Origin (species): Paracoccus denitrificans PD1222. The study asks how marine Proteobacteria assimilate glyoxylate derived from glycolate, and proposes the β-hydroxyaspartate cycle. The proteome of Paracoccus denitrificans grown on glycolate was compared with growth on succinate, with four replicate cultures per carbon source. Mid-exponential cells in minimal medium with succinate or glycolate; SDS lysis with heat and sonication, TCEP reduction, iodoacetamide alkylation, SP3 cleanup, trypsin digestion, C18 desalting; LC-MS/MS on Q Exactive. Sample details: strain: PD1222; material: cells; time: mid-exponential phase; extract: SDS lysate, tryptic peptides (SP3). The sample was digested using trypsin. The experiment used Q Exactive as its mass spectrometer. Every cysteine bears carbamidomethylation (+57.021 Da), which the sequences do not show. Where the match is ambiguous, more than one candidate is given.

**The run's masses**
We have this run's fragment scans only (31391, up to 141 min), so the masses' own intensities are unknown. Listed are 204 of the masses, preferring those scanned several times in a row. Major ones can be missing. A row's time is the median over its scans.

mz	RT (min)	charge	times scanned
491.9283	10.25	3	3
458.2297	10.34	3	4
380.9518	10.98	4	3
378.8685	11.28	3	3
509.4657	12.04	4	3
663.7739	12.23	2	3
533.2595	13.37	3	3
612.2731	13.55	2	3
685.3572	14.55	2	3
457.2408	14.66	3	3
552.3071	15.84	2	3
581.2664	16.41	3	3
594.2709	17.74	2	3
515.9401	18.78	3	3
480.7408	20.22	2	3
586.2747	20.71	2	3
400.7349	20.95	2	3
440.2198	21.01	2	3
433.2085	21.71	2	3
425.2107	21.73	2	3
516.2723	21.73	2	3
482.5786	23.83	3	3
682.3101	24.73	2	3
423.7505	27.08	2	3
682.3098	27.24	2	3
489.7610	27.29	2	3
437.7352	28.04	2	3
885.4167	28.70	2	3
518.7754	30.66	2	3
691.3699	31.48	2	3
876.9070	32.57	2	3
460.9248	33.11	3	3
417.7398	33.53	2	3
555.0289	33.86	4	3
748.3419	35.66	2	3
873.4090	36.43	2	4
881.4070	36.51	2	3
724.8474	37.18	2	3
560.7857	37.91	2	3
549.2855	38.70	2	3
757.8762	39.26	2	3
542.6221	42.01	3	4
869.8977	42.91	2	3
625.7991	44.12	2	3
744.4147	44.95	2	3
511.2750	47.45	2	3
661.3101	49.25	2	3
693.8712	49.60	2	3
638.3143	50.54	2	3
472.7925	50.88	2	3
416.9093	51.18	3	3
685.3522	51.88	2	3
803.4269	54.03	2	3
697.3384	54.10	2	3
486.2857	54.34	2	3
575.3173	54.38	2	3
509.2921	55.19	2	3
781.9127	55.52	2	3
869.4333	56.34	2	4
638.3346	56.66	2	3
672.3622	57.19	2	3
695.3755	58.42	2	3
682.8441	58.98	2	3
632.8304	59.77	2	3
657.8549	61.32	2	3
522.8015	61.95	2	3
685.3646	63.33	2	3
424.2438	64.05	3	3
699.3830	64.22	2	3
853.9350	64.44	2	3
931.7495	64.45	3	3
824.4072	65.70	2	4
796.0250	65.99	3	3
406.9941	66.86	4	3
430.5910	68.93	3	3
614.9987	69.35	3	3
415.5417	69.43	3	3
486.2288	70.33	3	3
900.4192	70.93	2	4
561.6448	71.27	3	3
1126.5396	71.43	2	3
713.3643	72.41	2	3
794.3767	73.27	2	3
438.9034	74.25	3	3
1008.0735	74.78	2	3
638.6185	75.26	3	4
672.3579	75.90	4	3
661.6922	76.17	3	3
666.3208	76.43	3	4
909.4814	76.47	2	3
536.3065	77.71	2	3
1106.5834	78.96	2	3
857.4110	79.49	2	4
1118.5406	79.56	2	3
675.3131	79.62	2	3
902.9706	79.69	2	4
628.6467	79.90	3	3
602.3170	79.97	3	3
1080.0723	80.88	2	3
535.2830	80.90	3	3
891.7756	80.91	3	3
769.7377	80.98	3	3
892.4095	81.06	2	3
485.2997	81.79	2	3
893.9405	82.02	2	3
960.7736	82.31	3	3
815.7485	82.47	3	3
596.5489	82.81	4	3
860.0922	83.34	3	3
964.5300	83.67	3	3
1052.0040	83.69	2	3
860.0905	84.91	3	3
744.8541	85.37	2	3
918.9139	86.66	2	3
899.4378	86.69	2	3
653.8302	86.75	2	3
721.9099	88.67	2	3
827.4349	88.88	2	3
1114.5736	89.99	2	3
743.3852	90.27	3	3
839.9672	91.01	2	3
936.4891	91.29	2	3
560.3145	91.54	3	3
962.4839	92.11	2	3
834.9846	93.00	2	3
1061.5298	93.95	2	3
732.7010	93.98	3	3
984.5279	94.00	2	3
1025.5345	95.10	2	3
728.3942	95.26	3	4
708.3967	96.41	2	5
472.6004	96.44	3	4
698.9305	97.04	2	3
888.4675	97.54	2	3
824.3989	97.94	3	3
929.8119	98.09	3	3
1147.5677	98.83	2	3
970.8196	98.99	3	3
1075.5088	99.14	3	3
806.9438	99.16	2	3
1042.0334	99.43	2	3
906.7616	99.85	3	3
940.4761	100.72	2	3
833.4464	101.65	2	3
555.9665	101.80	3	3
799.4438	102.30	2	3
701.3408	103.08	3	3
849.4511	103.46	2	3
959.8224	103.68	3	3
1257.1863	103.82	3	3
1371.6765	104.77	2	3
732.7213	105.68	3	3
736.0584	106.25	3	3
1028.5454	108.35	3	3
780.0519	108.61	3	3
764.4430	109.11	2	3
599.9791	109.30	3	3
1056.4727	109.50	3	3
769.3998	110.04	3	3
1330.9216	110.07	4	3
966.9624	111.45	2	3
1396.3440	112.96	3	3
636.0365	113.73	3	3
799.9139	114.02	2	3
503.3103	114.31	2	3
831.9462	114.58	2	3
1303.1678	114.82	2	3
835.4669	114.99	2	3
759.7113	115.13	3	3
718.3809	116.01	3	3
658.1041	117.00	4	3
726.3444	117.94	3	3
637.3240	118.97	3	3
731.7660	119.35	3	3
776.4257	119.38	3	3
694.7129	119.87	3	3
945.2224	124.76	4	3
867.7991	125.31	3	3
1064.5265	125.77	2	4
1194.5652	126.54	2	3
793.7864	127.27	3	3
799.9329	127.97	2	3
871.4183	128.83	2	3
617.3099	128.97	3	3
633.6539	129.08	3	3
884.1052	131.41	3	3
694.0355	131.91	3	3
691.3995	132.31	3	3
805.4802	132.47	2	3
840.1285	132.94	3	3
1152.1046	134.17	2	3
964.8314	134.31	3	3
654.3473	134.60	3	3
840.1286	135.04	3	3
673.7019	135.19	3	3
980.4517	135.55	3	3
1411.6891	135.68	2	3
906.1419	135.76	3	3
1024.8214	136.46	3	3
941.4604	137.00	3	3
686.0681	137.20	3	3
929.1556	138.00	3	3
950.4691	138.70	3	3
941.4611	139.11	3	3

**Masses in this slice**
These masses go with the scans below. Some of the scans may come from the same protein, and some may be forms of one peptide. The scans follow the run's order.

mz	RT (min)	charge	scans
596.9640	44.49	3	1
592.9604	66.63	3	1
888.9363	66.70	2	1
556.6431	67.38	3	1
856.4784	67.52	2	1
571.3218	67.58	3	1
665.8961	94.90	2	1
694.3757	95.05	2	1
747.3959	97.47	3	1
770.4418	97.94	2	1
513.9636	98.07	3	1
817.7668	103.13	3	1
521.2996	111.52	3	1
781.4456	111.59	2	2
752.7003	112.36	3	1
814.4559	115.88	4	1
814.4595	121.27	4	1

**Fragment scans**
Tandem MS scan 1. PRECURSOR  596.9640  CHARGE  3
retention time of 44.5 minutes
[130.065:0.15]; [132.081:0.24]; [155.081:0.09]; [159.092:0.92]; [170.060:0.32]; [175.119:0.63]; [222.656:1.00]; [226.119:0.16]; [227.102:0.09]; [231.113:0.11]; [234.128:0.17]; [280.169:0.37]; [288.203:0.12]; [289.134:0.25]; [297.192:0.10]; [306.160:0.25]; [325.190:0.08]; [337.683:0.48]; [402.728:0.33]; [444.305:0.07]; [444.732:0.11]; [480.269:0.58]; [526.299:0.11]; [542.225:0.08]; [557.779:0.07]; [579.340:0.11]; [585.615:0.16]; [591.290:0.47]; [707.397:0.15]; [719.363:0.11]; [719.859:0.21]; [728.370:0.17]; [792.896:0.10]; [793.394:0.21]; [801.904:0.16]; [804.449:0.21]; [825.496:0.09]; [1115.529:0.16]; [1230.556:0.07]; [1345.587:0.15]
Shortlist:
* WFGQRPEVDDDLRR, confident
Annotated peaks: 222.656: y3++; 159.092: W immonium; 175.119: y1+; 337.683: y5++; 591.290: parent-NH3+++; 280.169: y4++; 306.160: a2+; 719.859: y12-NH3++; 793.394: y13-NH3++; 728.370: y12++; 1115.529: b9+; 801.904: y13++; 1345.587: b11+; 719.363: y12-H2O++; 444.732: y7++; 792.896: y13-H2O++; 227.102: PE internal; 444.305: y3+; 1230.556: b10+; 557.779: y9++

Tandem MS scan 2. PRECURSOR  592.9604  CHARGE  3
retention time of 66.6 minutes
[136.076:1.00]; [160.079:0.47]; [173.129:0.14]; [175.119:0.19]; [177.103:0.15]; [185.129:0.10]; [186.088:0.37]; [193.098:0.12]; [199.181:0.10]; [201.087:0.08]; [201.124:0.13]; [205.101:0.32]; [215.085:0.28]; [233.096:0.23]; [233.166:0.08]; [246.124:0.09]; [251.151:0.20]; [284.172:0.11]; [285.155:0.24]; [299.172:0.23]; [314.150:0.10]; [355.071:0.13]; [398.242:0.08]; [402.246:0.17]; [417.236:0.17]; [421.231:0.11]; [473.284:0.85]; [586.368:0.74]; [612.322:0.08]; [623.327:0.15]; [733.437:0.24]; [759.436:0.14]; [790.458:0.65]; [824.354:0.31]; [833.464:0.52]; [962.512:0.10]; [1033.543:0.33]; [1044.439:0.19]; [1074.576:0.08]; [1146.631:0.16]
Shortlist:
* IHADNTDGYGFIANIR, confident
Annotated peaks: 136.076: Y immonium; 473.284: y4+; 586.368: y5+; 790.458: y7+; 186.088: AN internal; 824.354: b8+; 733.437: y6+; 299.172: IAN internal; 251.151: b2+; 175.119: y1+; 1044.439: b10+; 402.246: y3+; 185.129: IA internal
Likely also present: MTVGQIIAEPLTTHHK, 3+, precursor 592.65. Ions: 233.096: b2+; 284.172: y2+; 421.231: y3+; 623.327: y5+; 833.464: y7+; 962.512: y8+; 1033.543: y9+; 1146.631: y10+

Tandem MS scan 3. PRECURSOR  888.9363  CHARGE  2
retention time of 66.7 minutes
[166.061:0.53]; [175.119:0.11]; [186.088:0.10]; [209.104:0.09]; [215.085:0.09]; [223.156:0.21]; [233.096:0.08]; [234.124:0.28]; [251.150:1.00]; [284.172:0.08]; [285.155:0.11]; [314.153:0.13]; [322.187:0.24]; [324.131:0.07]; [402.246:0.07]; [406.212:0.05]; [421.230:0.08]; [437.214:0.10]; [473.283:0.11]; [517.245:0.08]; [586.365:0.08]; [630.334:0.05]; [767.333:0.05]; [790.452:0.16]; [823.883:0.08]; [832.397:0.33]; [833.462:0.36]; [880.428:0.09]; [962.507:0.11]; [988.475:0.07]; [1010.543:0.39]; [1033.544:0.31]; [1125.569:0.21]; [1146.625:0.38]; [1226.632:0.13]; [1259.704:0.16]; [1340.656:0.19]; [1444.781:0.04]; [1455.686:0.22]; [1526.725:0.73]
Same neutral mass as scan 2, at another charge and at about the same time. Shared peaks include that scan's b2+, y1+, y3+, y4+, y5+ and y7+.
Shortlist:
* IHADNTDGYGFIANIR, confident
Annotated peaks: 251.150: b2+; 1526.725: y14+; 1010.543: y9+; 832.397: y15++; 322.187: b3+; 1455.686: y13+; 223.156: a2+; 1125.569: y10+; 1340.656: y12+; 790.452: y7+; 473.283: y4+; 175.119: y1+; 437.214: b4+; 186.088: AN internal; 880.428: parent-NH3++; 209.104: HA internal; 823.883: y15-NH3++; 586.365: y5+; 324.131: HAD internal; 402.246: y3+; 767.333: b7+
Likely also present: MTVGQIIAEPLTTHHK, 2+, precursor 888.47. Ions: 233.096: b2+; 284.172: y2+; 421.230: y3+; 517.245: b5+; 833.462: y7+; 962.507: y8+; 1033.544: y9+; 1146.625: y10+; 1259.704: y11+

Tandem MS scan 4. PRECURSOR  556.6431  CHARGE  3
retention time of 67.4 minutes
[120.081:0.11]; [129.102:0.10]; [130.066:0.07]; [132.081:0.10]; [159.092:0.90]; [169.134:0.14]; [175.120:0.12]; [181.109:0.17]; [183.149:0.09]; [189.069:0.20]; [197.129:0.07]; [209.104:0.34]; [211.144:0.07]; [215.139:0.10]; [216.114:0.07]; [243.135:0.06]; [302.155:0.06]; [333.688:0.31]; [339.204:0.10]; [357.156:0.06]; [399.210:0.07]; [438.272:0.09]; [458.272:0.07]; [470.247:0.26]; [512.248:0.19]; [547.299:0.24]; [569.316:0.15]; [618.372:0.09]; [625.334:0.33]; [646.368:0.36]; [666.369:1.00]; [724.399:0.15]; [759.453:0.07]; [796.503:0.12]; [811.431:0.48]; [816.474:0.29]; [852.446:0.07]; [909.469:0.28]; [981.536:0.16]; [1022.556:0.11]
Shortlist:
* HAPLAGVIGWPVAHSR, confident
Annotated peaks: 666.369: y6+; 159.092: W immonium; 646.368: b7+; 209.104: b2+; 333.688: y6++; 816.474: b9+; 909.469: y8+; 470.247: y4+; 547.299: b6+; 181.109: a2+; 569.316: y5+; 169.134: PV-CO internal; 175.120: y1+; 1022.556: y9+; 339.204: PLAG internal; 618.372: a7+; 183.149: PL-CO internal; 438.272: PLAGV internal; 211.144: PL internal; 852.446: y7+; 197.129: PV internal; 759.453: b8+; 399.210: y3+

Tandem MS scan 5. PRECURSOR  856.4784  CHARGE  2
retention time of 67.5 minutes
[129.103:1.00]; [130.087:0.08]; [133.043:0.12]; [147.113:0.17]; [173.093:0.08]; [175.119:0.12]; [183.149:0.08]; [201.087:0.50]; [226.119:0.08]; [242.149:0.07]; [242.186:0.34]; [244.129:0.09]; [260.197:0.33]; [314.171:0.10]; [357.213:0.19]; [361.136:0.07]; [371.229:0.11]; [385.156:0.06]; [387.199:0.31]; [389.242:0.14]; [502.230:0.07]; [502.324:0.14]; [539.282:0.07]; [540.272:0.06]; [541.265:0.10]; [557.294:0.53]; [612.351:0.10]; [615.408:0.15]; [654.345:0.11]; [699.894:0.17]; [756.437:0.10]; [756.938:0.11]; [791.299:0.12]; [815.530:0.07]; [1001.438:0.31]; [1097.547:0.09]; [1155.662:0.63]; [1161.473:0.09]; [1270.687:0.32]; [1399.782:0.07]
Shortlist:
* AEIKDPENTVIIELK, confident
Annotated peaks: 129.103: y1-H2O+; 1155.662: y10+; 557.294: b5+; 201.087: b2+; 242.186: y2-H2O+; 260.197: y2+; 1270.687: y11+; 357.213: IKD internal; 699.894: y12++; 147.113: y1+; 615.408: y5+; 502.324: y4+; 389.242: y3+; 756.938: y13++ iso1; 371.229: y3-H2O+; 654.345: b6+; 756.437: y13++; 314.171: b3+; 541.265: PENTV internal; 244.129: KD internal; 1097.547: b10+; 173.093: a2+; 130.087: y1-NH3+; 815.530: y7+; 539.282: b5-H2O+

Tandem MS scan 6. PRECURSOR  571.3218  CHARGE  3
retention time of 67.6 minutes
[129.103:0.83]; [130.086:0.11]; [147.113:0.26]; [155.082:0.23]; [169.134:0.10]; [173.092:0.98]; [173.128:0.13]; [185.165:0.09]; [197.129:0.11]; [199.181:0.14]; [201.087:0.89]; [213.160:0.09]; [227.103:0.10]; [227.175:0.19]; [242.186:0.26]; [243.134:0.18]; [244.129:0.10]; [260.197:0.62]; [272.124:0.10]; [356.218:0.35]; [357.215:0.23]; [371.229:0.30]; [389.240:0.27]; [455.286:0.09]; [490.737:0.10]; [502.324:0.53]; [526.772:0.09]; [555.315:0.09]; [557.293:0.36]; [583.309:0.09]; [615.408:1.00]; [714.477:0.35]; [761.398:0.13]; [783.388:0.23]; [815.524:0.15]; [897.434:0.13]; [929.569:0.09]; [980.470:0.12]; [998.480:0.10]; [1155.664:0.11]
The same neutral mass as scan 5, at another charge and at about the same time. Recurring here: scan 5's b5+, y1+, y2+, y3+, y4+, y5+, y7+ and y10+.
Shortlist:
* AEIKDPENTVIIELK, confident
Annotated peaks: 615.408: y5+; 173.092: a2+; 201.087: b2+; 129.103: y1-H2O+; 260.197: y2+; 502.324: y4+; 557.293: b5+; 714.477: y6+; 356.218: IIE internal; 371.229: y3-H2O+; 389.240: y3+; 147.113: y1+; 242.186: y2-H2O+; 783.388: b7+; 357.215: IKD internal; 227.175: II internal; 243.134: EI internal; 815.524: y7+; 199.181: II-CO internal; 897.434: b8+; 980.470: b9-H2O+; 130.086: y1-NH3+; 1155.664: y10+; 227.103: PE internal; 244.129: KD internal; 998.480: b9+; 490.737: b9-H2O++; 213.160: VI internal; 929.569: y8+; 185.165: VI-CO internal; 455.286: VIIE internal

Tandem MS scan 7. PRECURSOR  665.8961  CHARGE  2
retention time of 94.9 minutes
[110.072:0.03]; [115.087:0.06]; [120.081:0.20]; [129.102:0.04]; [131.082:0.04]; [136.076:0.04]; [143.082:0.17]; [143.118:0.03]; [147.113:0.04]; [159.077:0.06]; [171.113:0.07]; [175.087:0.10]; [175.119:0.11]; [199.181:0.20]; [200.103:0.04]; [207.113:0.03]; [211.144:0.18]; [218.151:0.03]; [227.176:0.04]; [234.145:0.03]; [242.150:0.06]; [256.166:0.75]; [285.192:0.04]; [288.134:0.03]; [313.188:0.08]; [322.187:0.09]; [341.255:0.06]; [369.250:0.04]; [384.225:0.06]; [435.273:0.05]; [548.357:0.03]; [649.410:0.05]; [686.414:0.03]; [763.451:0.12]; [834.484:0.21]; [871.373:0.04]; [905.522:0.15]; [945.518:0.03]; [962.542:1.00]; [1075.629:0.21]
Shortlist:
* AALIGAANTLIFR, confident
Annotated peaks: 962.542: y9+; 256.166: b3+; 1075.629: y10+; 834.484: y7+; 199.181: LI-CO internal; 120.081: F immonium; 143.082: b2+; 905.522: y8+; 763.451: y6+; 175.119: y1+; 322.187: y2+; 313.188: IGAA internal; 171.113: IG internal; 341.255: a4+; 242.150: IGA internal; 115.087: a2+; 649.410: y5+; 435.273: y3+; 227.176: LI internal; 200.103: GAA internal; 369.250: b4+; 143.118: IG-CO internal; 945.518: y9-NH3+; 548.357: y4+

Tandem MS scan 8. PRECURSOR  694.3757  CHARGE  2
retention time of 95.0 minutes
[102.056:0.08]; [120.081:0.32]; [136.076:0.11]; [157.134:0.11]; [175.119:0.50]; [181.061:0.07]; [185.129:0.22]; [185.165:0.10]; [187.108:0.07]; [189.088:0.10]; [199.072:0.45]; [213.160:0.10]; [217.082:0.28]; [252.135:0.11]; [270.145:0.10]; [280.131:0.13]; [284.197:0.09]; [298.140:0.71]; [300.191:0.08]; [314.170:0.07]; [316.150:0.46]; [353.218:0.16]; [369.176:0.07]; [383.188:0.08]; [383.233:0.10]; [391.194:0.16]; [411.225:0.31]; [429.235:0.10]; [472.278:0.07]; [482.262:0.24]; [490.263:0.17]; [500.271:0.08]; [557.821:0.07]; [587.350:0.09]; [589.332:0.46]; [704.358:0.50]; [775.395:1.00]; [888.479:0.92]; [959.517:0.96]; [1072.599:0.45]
Shortlist:
* ESVLALADVVTDR, confident
Annotated peaks: 775.395: y7+; 959.517: y9+; 888.479: y8+; 298.140: b3-H2O+; 704.358: y6+; 175.119: y1+; 589.332: y5+; 316.150: b3+; 1072.599: y10+; 199.072: b2-H2O+; 411.225: b4-H2O+; 217.082: b2+; 482.262: b5-H2O+; 185.129: LA internal; 490.263: y4+; 391.194: y3+; 157.134: LA-CO internal; 213.160: VL internal; 429.235: b4+; 185.165: VL-CO internal; 189.088: a2+; 284.197: VLA internal; 102.056: a1+; 300.191: SVL internal; 500.271: b5+; 187.108: SV internal; 314.170: DVV internal; 472.278: a5+

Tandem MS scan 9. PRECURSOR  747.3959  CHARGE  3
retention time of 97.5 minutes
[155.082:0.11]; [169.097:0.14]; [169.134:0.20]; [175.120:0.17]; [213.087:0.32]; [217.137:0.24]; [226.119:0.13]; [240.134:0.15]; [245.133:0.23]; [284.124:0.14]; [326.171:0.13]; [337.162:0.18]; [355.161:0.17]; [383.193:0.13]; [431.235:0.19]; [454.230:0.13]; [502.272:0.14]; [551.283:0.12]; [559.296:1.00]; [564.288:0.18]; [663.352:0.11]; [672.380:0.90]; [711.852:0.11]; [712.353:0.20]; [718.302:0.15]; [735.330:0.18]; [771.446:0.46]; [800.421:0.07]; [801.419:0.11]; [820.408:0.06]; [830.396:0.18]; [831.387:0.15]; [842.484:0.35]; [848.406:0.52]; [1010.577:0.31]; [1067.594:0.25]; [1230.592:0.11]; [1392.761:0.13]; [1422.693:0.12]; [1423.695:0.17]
Shortlist:
* QHAPDWIPDLGPAAVIGAGGAAR, fairly confident
Annotated peaks: 559.296: y7+; 672.380: y8+; 848.406: b7+; 771.446: y9+; 842.484: y10+; 213.087: PD internal; 1010.577: y12+; 1067.594: y13+; 431.235: y5+; 830.396: b7-H2O+; 337.162: b3+; 735.330: b6+; 175.120: y1+; 240.134: PAA internal; 831.387: b7-NH3+; 718.302: b6-NH3+; 169.097: AP internal; 284.124: APD internal; 502.272: y6+; 1392.761: y16+; 226.119: GPA internal; 326.171: IPD internal; 383.193: PDLG internal; 551.283: PDLGPA internal; 155.082: GP internal; 1230.592: b11+; 820.408: a7+

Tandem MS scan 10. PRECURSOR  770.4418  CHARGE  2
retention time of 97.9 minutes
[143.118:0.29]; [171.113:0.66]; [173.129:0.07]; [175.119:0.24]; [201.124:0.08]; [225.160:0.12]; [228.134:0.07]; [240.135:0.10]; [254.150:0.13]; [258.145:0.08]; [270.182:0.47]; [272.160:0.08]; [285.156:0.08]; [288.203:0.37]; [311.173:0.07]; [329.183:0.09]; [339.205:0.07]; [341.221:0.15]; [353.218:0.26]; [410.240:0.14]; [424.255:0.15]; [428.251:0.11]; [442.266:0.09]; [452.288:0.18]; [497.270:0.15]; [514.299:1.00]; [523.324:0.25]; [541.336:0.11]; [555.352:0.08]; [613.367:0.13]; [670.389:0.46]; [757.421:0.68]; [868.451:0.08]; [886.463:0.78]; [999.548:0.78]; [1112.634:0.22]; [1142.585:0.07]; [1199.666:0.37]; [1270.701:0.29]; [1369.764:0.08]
Shortlist:
* AVVASLLESGVPELR, confident
Annotated peaks: 514.299: y4+; 999.548: y9+; 886.463: y8+; 757.421: y7+; 171.113: b2+; 270.182: b3+; 670.389: y6+; 288.203: y2+; 1199.666: y11+; 143.118: a2+; 1270.701: y12+; 523.324: b6-H2O+; 175.119: y1+; 1112.634: y10+; 497.270: y4-NH3+; 341.221: b4+; 410.240: b5-H2O+; 613.367: y5+; 254.150: GVP internal; 428.251: b5+; 541.336: b6+; 240.135: VAS-H2O internal; 258.145: VAS internal; 1369.764: y13+; 868.451: y8-H2O+; 201.124: SL internal; 272.160: ASL internal; 173.129: SL-CO internal

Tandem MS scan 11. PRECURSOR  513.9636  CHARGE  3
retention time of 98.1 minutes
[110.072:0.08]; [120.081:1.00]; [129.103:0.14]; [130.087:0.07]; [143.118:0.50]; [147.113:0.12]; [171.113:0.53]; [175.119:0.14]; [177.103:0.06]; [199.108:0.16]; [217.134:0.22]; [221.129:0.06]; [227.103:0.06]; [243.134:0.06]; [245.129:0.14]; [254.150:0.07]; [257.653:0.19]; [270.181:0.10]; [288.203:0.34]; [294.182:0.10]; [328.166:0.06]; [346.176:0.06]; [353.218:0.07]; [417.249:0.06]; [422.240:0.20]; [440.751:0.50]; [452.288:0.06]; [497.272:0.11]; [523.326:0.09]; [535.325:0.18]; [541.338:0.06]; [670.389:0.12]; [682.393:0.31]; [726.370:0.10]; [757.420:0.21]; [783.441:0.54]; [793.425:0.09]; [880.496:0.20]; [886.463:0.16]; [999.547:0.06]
The same neutral mass as scan 10, at another charge and at about the same time. Shared peaks include that scan's b3+, b6+, y1+, y2+, y6+, y7+, y8+ and y9+.
Shortlist:
* AVVASLLESGVPELR, confident
Annotated peaks: 171.113: b2+; 143.118: a2+; 288.203: y2+; 757.420: y7+; 257.653: y4++; 886.463: y8+; 175.119: y1+; 670.389: y6+; 497.272: y4-NH3+; 270.181: b3+; 523.326: b6-H2O+; 254.150: GVP internal; 999.547: y9+; 417.249: y3+; 541.338: b6+
Likely also present: FPTFLGAFK, 2+, precursor 514.28. Ions: 147.113: y1+; 245.129: b2+; 294.182: y2+; 346.176: b3+; 422.240: y4+; 535.325: y5+; 682.393: y6+; 783.441: y7+; 880.496: y8+

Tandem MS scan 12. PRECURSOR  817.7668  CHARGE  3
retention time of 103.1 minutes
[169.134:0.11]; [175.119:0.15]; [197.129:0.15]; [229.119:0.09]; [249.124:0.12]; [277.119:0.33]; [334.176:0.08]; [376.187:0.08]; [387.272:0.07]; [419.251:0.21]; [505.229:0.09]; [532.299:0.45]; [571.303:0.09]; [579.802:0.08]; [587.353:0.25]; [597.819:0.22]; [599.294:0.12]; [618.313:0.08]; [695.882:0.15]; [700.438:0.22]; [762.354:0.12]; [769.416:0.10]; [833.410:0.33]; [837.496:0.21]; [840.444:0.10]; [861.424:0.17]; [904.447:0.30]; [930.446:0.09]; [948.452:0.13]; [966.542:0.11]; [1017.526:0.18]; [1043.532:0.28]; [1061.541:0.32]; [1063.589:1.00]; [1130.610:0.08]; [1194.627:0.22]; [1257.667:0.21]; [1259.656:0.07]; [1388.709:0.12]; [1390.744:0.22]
Shortlist:
* YGIAGHYVSLPVMPEHLAEVLR, confident
Annotated peaks: 1063.589: y9+; 532.299: y9++; 1061.541: b10+; 1043.532: b10-H2O+; 587.353: y5+; 700.438: y6+; 597.819: y10++; 1194.627: y10+; 1390.744: y12+; 1257.667: b12+; 837.496: y7+; 419.251: y7++; 861.424: b8+; 197.129: PV internal; 695.882: y12++; 175.119: y1+; 948.452: b9+; 599.294: b6+; 762.354: b7+; 1388.709: b13+; 169.134: PV-CO internal; 966.542: y8+; 229.119: EV internal; 930.446: b9-H2O+; 571.303: a6+; 579.802: b11++; 334.176: b3+; 387.272: y3+
Likely also present: FEVELIAPIAM[+15.9949]EEK, 2+, precursor 817.92. Ions: 277.119: b2+; 376.187: b3+; 505.229: b4+; 618.313: b5+; 833.410: y7+; 904.447: y8+; 1017.526: y9+; 1130.610: y10+; 1259.656: y11+

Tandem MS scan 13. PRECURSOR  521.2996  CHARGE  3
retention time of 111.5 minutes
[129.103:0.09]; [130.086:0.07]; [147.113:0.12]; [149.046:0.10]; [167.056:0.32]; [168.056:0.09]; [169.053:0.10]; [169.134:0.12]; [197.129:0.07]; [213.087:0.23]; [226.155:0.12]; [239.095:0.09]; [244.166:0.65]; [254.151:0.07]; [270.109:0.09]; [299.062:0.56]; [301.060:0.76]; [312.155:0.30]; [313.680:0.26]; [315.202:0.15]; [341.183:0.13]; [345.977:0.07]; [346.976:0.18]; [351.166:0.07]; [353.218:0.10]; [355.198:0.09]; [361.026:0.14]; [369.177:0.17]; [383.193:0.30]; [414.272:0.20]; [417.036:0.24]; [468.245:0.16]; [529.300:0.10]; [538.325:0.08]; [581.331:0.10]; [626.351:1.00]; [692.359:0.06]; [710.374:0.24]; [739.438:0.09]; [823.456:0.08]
Shortlist:
* DGPVVIELLPDVAPK, confident
Annotated peaks: 626.351: y6+; 244.166: y2+; 312.155: PDV internal; 383.193: PDVA internal; 313.680: y6++; 710.374: b7+; 213.087: PD internal; 414.272: y4+; 369.177: b4+; 468.245: b5+; 315.202: y3+; 341.183: a4+; 169.134: PV-CO internal; 226.155: y2-H2O+; 147.113: y1+; 353.218: GPVV internal; 529.300: y5+; 581.331: b6+; 270.109: b3+; 129.103: y1-H2O+; 739.438: y7+; 823.456: b8+; 538.325: PVVIE internal; 351.166: b4-H2O+; 254.151: GPV internal; 130.086: y1-NH3+; 197.129: PV internal; 692.359: b7-H2O+

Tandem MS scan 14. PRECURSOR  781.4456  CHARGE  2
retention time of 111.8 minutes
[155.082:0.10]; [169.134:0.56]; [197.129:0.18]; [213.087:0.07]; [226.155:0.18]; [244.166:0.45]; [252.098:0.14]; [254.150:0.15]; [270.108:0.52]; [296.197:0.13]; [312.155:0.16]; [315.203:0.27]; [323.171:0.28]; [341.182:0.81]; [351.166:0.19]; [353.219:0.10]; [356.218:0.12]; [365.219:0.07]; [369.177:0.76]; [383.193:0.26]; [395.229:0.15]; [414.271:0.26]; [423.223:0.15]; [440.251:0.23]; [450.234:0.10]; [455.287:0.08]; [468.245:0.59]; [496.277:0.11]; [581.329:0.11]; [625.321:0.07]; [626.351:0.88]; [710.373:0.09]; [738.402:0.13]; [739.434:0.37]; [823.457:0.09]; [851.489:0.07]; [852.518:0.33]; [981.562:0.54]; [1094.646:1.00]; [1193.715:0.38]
Same neutral mass as scan 13, in a different charge state and at about the same time. The peaks in common include scan 13's b6+, b7+, b8+, y2+, y3+, y4+, y6+ and y7+.
Shortlist:
* DGPVVIELLPDVAPK, confident
Annotated peaks: 1094.646: y10+; 626.351: y6+; 341.182: a4+; 369.177: b4+; 468.245: b5+; 169.134: PV-CO internal; 981.562: y9+; 270.108: b3+; 244.166: y2+; 1193.715: y11+; 739.434: y7+; 852.518: y8+; 315.203: y3+; 383.193: PDVA internal; 414.271: y4+; 440.251: a5+; 351.166: b4-H2O+; 226.155: y2-H2O+; 197.129: PV internal; 312.155: PDV internal; 254.150: GPV internal; 252.098: b3-H2O+; 296.197: PVV internal; 356.218: IEL internal; 581.329: b6+; 155.082: GP internal; 353.219: GPVV internal; 450.234: b5-H2O+; 823.457: b8+; 710.373: b7+; 455.287: VIEL internal; 213.087: PD internal

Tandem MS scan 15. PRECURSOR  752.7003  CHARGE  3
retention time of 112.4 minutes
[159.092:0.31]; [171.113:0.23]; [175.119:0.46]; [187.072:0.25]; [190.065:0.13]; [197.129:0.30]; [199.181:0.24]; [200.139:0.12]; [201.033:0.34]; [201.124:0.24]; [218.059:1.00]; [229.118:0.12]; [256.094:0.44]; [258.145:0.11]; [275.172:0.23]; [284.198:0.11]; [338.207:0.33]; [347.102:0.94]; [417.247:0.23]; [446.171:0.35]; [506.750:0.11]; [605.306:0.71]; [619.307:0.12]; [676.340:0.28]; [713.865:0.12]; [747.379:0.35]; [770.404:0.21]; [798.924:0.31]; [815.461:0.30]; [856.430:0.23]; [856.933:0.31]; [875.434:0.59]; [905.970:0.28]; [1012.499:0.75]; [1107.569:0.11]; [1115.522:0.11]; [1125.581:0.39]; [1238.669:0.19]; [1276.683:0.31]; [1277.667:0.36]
Shortlist:
* GCEVVDGLGMLLHQAAPGFER, confident
Annotated peaks: 218.059: b2+; 347.102: b3+; 1012.499: y9+; 605.306: y5+; 875.434: y8+; 175.119: y1+; 1125.581: y10+; 446.171: b4+; 747.379: y7+; 856.933: y16++ iso1; 798.924: y15++; 905.970: y17++; 676.340: y6+; 201.124: EV-CO internal; 171.113: GL internal; 856.430: y16++; 770.404: y14++; 1238.669: y11+; 190.065: a2+; 713.865: y13++; 229.118: EV internal; 1107.569: y10-H2O+; 506.750: y9++

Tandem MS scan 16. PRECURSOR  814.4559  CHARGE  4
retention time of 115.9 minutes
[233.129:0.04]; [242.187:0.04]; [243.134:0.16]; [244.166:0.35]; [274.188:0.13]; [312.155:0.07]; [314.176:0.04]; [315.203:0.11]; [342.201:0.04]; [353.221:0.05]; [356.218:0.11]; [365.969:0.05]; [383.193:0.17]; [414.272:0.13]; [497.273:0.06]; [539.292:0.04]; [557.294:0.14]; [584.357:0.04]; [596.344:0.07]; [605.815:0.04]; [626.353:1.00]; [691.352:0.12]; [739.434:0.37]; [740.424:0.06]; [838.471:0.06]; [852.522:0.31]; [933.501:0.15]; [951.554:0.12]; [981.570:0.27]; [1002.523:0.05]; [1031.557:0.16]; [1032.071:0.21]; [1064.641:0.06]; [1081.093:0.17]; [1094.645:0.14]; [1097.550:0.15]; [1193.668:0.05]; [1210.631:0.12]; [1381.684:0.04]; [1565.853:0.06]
Compared with scan 5, the neutral mass is about 1542.85 Da heavier. Recurring here: that scan's b3+, b5+ and b10+.
Shortlist:
* AEIKDPENTVIIELKDGPVVIELLPDVAPK, confident
Annotated peaks: 626.353: y6+; 739.434: y7+; 244.166: y2+; 852.522: y8+; 981.570: y9+; 383.193: b7-H2O++; 1081.093: b20++; 243.134: EI internal; 1031.557: b19++; 1097.550: b10+; 933.501: b17++; 557.294: b5+; 1094.645: y10+; 414.272: y4+; 1210.631: b11+; 356.218: IIE internal; 315.203: y3+; 312.155: PDV internal; 838.471: b15-H2O++; 1565.853: b14+; 353.221: GPVV internal; 605.815: b11++; 242.187: IK internal; 314.176: b3+; 342.201: VIE internal

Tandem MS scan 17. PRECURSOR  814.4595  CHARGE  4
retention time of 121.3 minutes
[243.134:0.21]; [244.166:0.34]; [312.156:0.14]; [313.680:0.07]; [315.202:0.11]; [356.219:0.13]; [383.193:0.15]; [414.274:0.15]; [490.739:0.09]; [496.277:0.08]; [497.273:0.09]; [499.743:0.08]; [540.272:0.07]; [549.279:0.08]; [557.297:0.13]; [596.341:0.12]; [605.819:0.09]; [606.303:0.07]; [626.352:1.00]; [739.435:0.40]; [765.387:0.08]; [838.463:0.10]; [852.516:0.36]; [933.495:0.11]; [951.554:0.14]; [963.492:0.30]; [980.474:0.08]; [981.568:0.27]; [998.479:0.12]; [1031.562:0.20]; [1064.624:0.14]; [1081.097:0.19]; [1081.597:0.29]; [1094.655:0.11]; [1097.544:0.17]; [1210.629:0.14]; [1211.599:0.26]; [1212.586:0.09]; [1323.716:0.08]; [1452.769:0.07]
The same precursor as scan 16, but 5 min later. The peaks in common include that scan's y2+, y3+, y4+, y6+, y7+, y8+, y9+ and y10+.
Shortlist:
* AEIKDPENTVIIELKDGPVVIELLPDVAPK, confident
Annotated peaks: 626.352: y6+; 739.435: y7+; 852.516: y8+; 244.166: y2+; 1081.597: b20++ iso1; 981.568: y9+; 243.134: EI internal; 1031.562: b19++; 1081.097: b20++; 1097.544: b10+; 383.193: b7-H2O++; 414.274: y4+; 312.156: PDV internal; 1210.629: b11+; 557.297: b5+; 356.219: IIE internal; 998.479: b9+; 933.495: b17++; 315.202: y3+; 1094.655: y10+; 838.463: b15-H2O++; 490.739: b9-H2O++; 605.819: b11++; 980.474: b9-H2O+; 1323.716: b12+; 499.743: b9++; 549.279: b10++; 765.387: b7-H2O+; 1452.769: b13+; 313.680: y6++; 540.272: b5-NH3+

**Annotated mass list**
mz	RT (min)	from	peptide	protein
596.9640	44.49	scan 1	WFGQRPEVDDDLRR	aroE
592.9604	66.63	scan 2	IHADNTDGYGFIANIR	aroE
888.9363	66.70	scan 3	IHADNTDGYGFIANIR	aroE
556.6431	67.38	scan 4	HAPLAGVIGWPVAHSR	aroE
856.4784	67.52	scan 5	AEIKDPENTVIIELK	Peptidyl-prolyl cis-trans isomerase (A1B3B7)
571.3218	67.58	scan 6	AEIKDPENTVIIELK	Peptidyl-prolyl cis-trans isomerase (A1B3B7)
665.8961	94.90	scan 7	AALIGAANTLIFR	aroE
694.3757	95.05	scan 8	ESVLALADVVTDR	aroE
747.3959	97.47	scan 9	QHAPDWIPDLGPAAVIGAGGAAR	aroE
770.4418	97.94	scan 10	AVVASLLESGVPELR	aroE
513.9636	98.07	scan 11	AVVASLLESGVPELR	aroE
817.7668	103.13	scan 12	YGIAGHYVSLPVMPEHLAEVLR	aroE
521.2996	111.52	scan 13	DGPVVIELLPDVAPK	Peptidyl-prolyl cis-trans isomerase (A1B3B7)
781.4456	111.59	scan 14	DGPVVIELLPDVAPK	Peptidyl-prolyl cis-trans isomerase (A1B3B7)
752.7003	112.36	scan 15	GCEVVDGLGMLLHQAAPGFER	aroE
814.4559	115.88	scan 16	AEIKDPENTVIIELKDGPVVIELLPDVAPK	Peptidyl-prolyl cis-trans isomerase (A1B3B7)
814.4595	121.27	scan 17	AEIKDPENTVIIELKDGPVVIELLPDVAPK	Peptidyl-prolyl cis-trans isomerase (A1B3B7)

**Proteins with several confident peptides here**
- Scans 1, 2, 3, 4, 7, 8, 9, 10, 11, 12 and 15: 9 peptides of Shikimate dehydrogenase (NADP(+)) (aroE, A1B5V3). These scans cover residues 10-25, 37-58, 76-101, 106-159 and 244-278 of its 282 residues.
- Scans 5, 6, 13, 14, 16 and 17: 3 peptides of Peptidyl-prolyl cis-trans isomerase (Pden_1917, A1B3B7). These scans cover residues 2-31 of its 169 residues.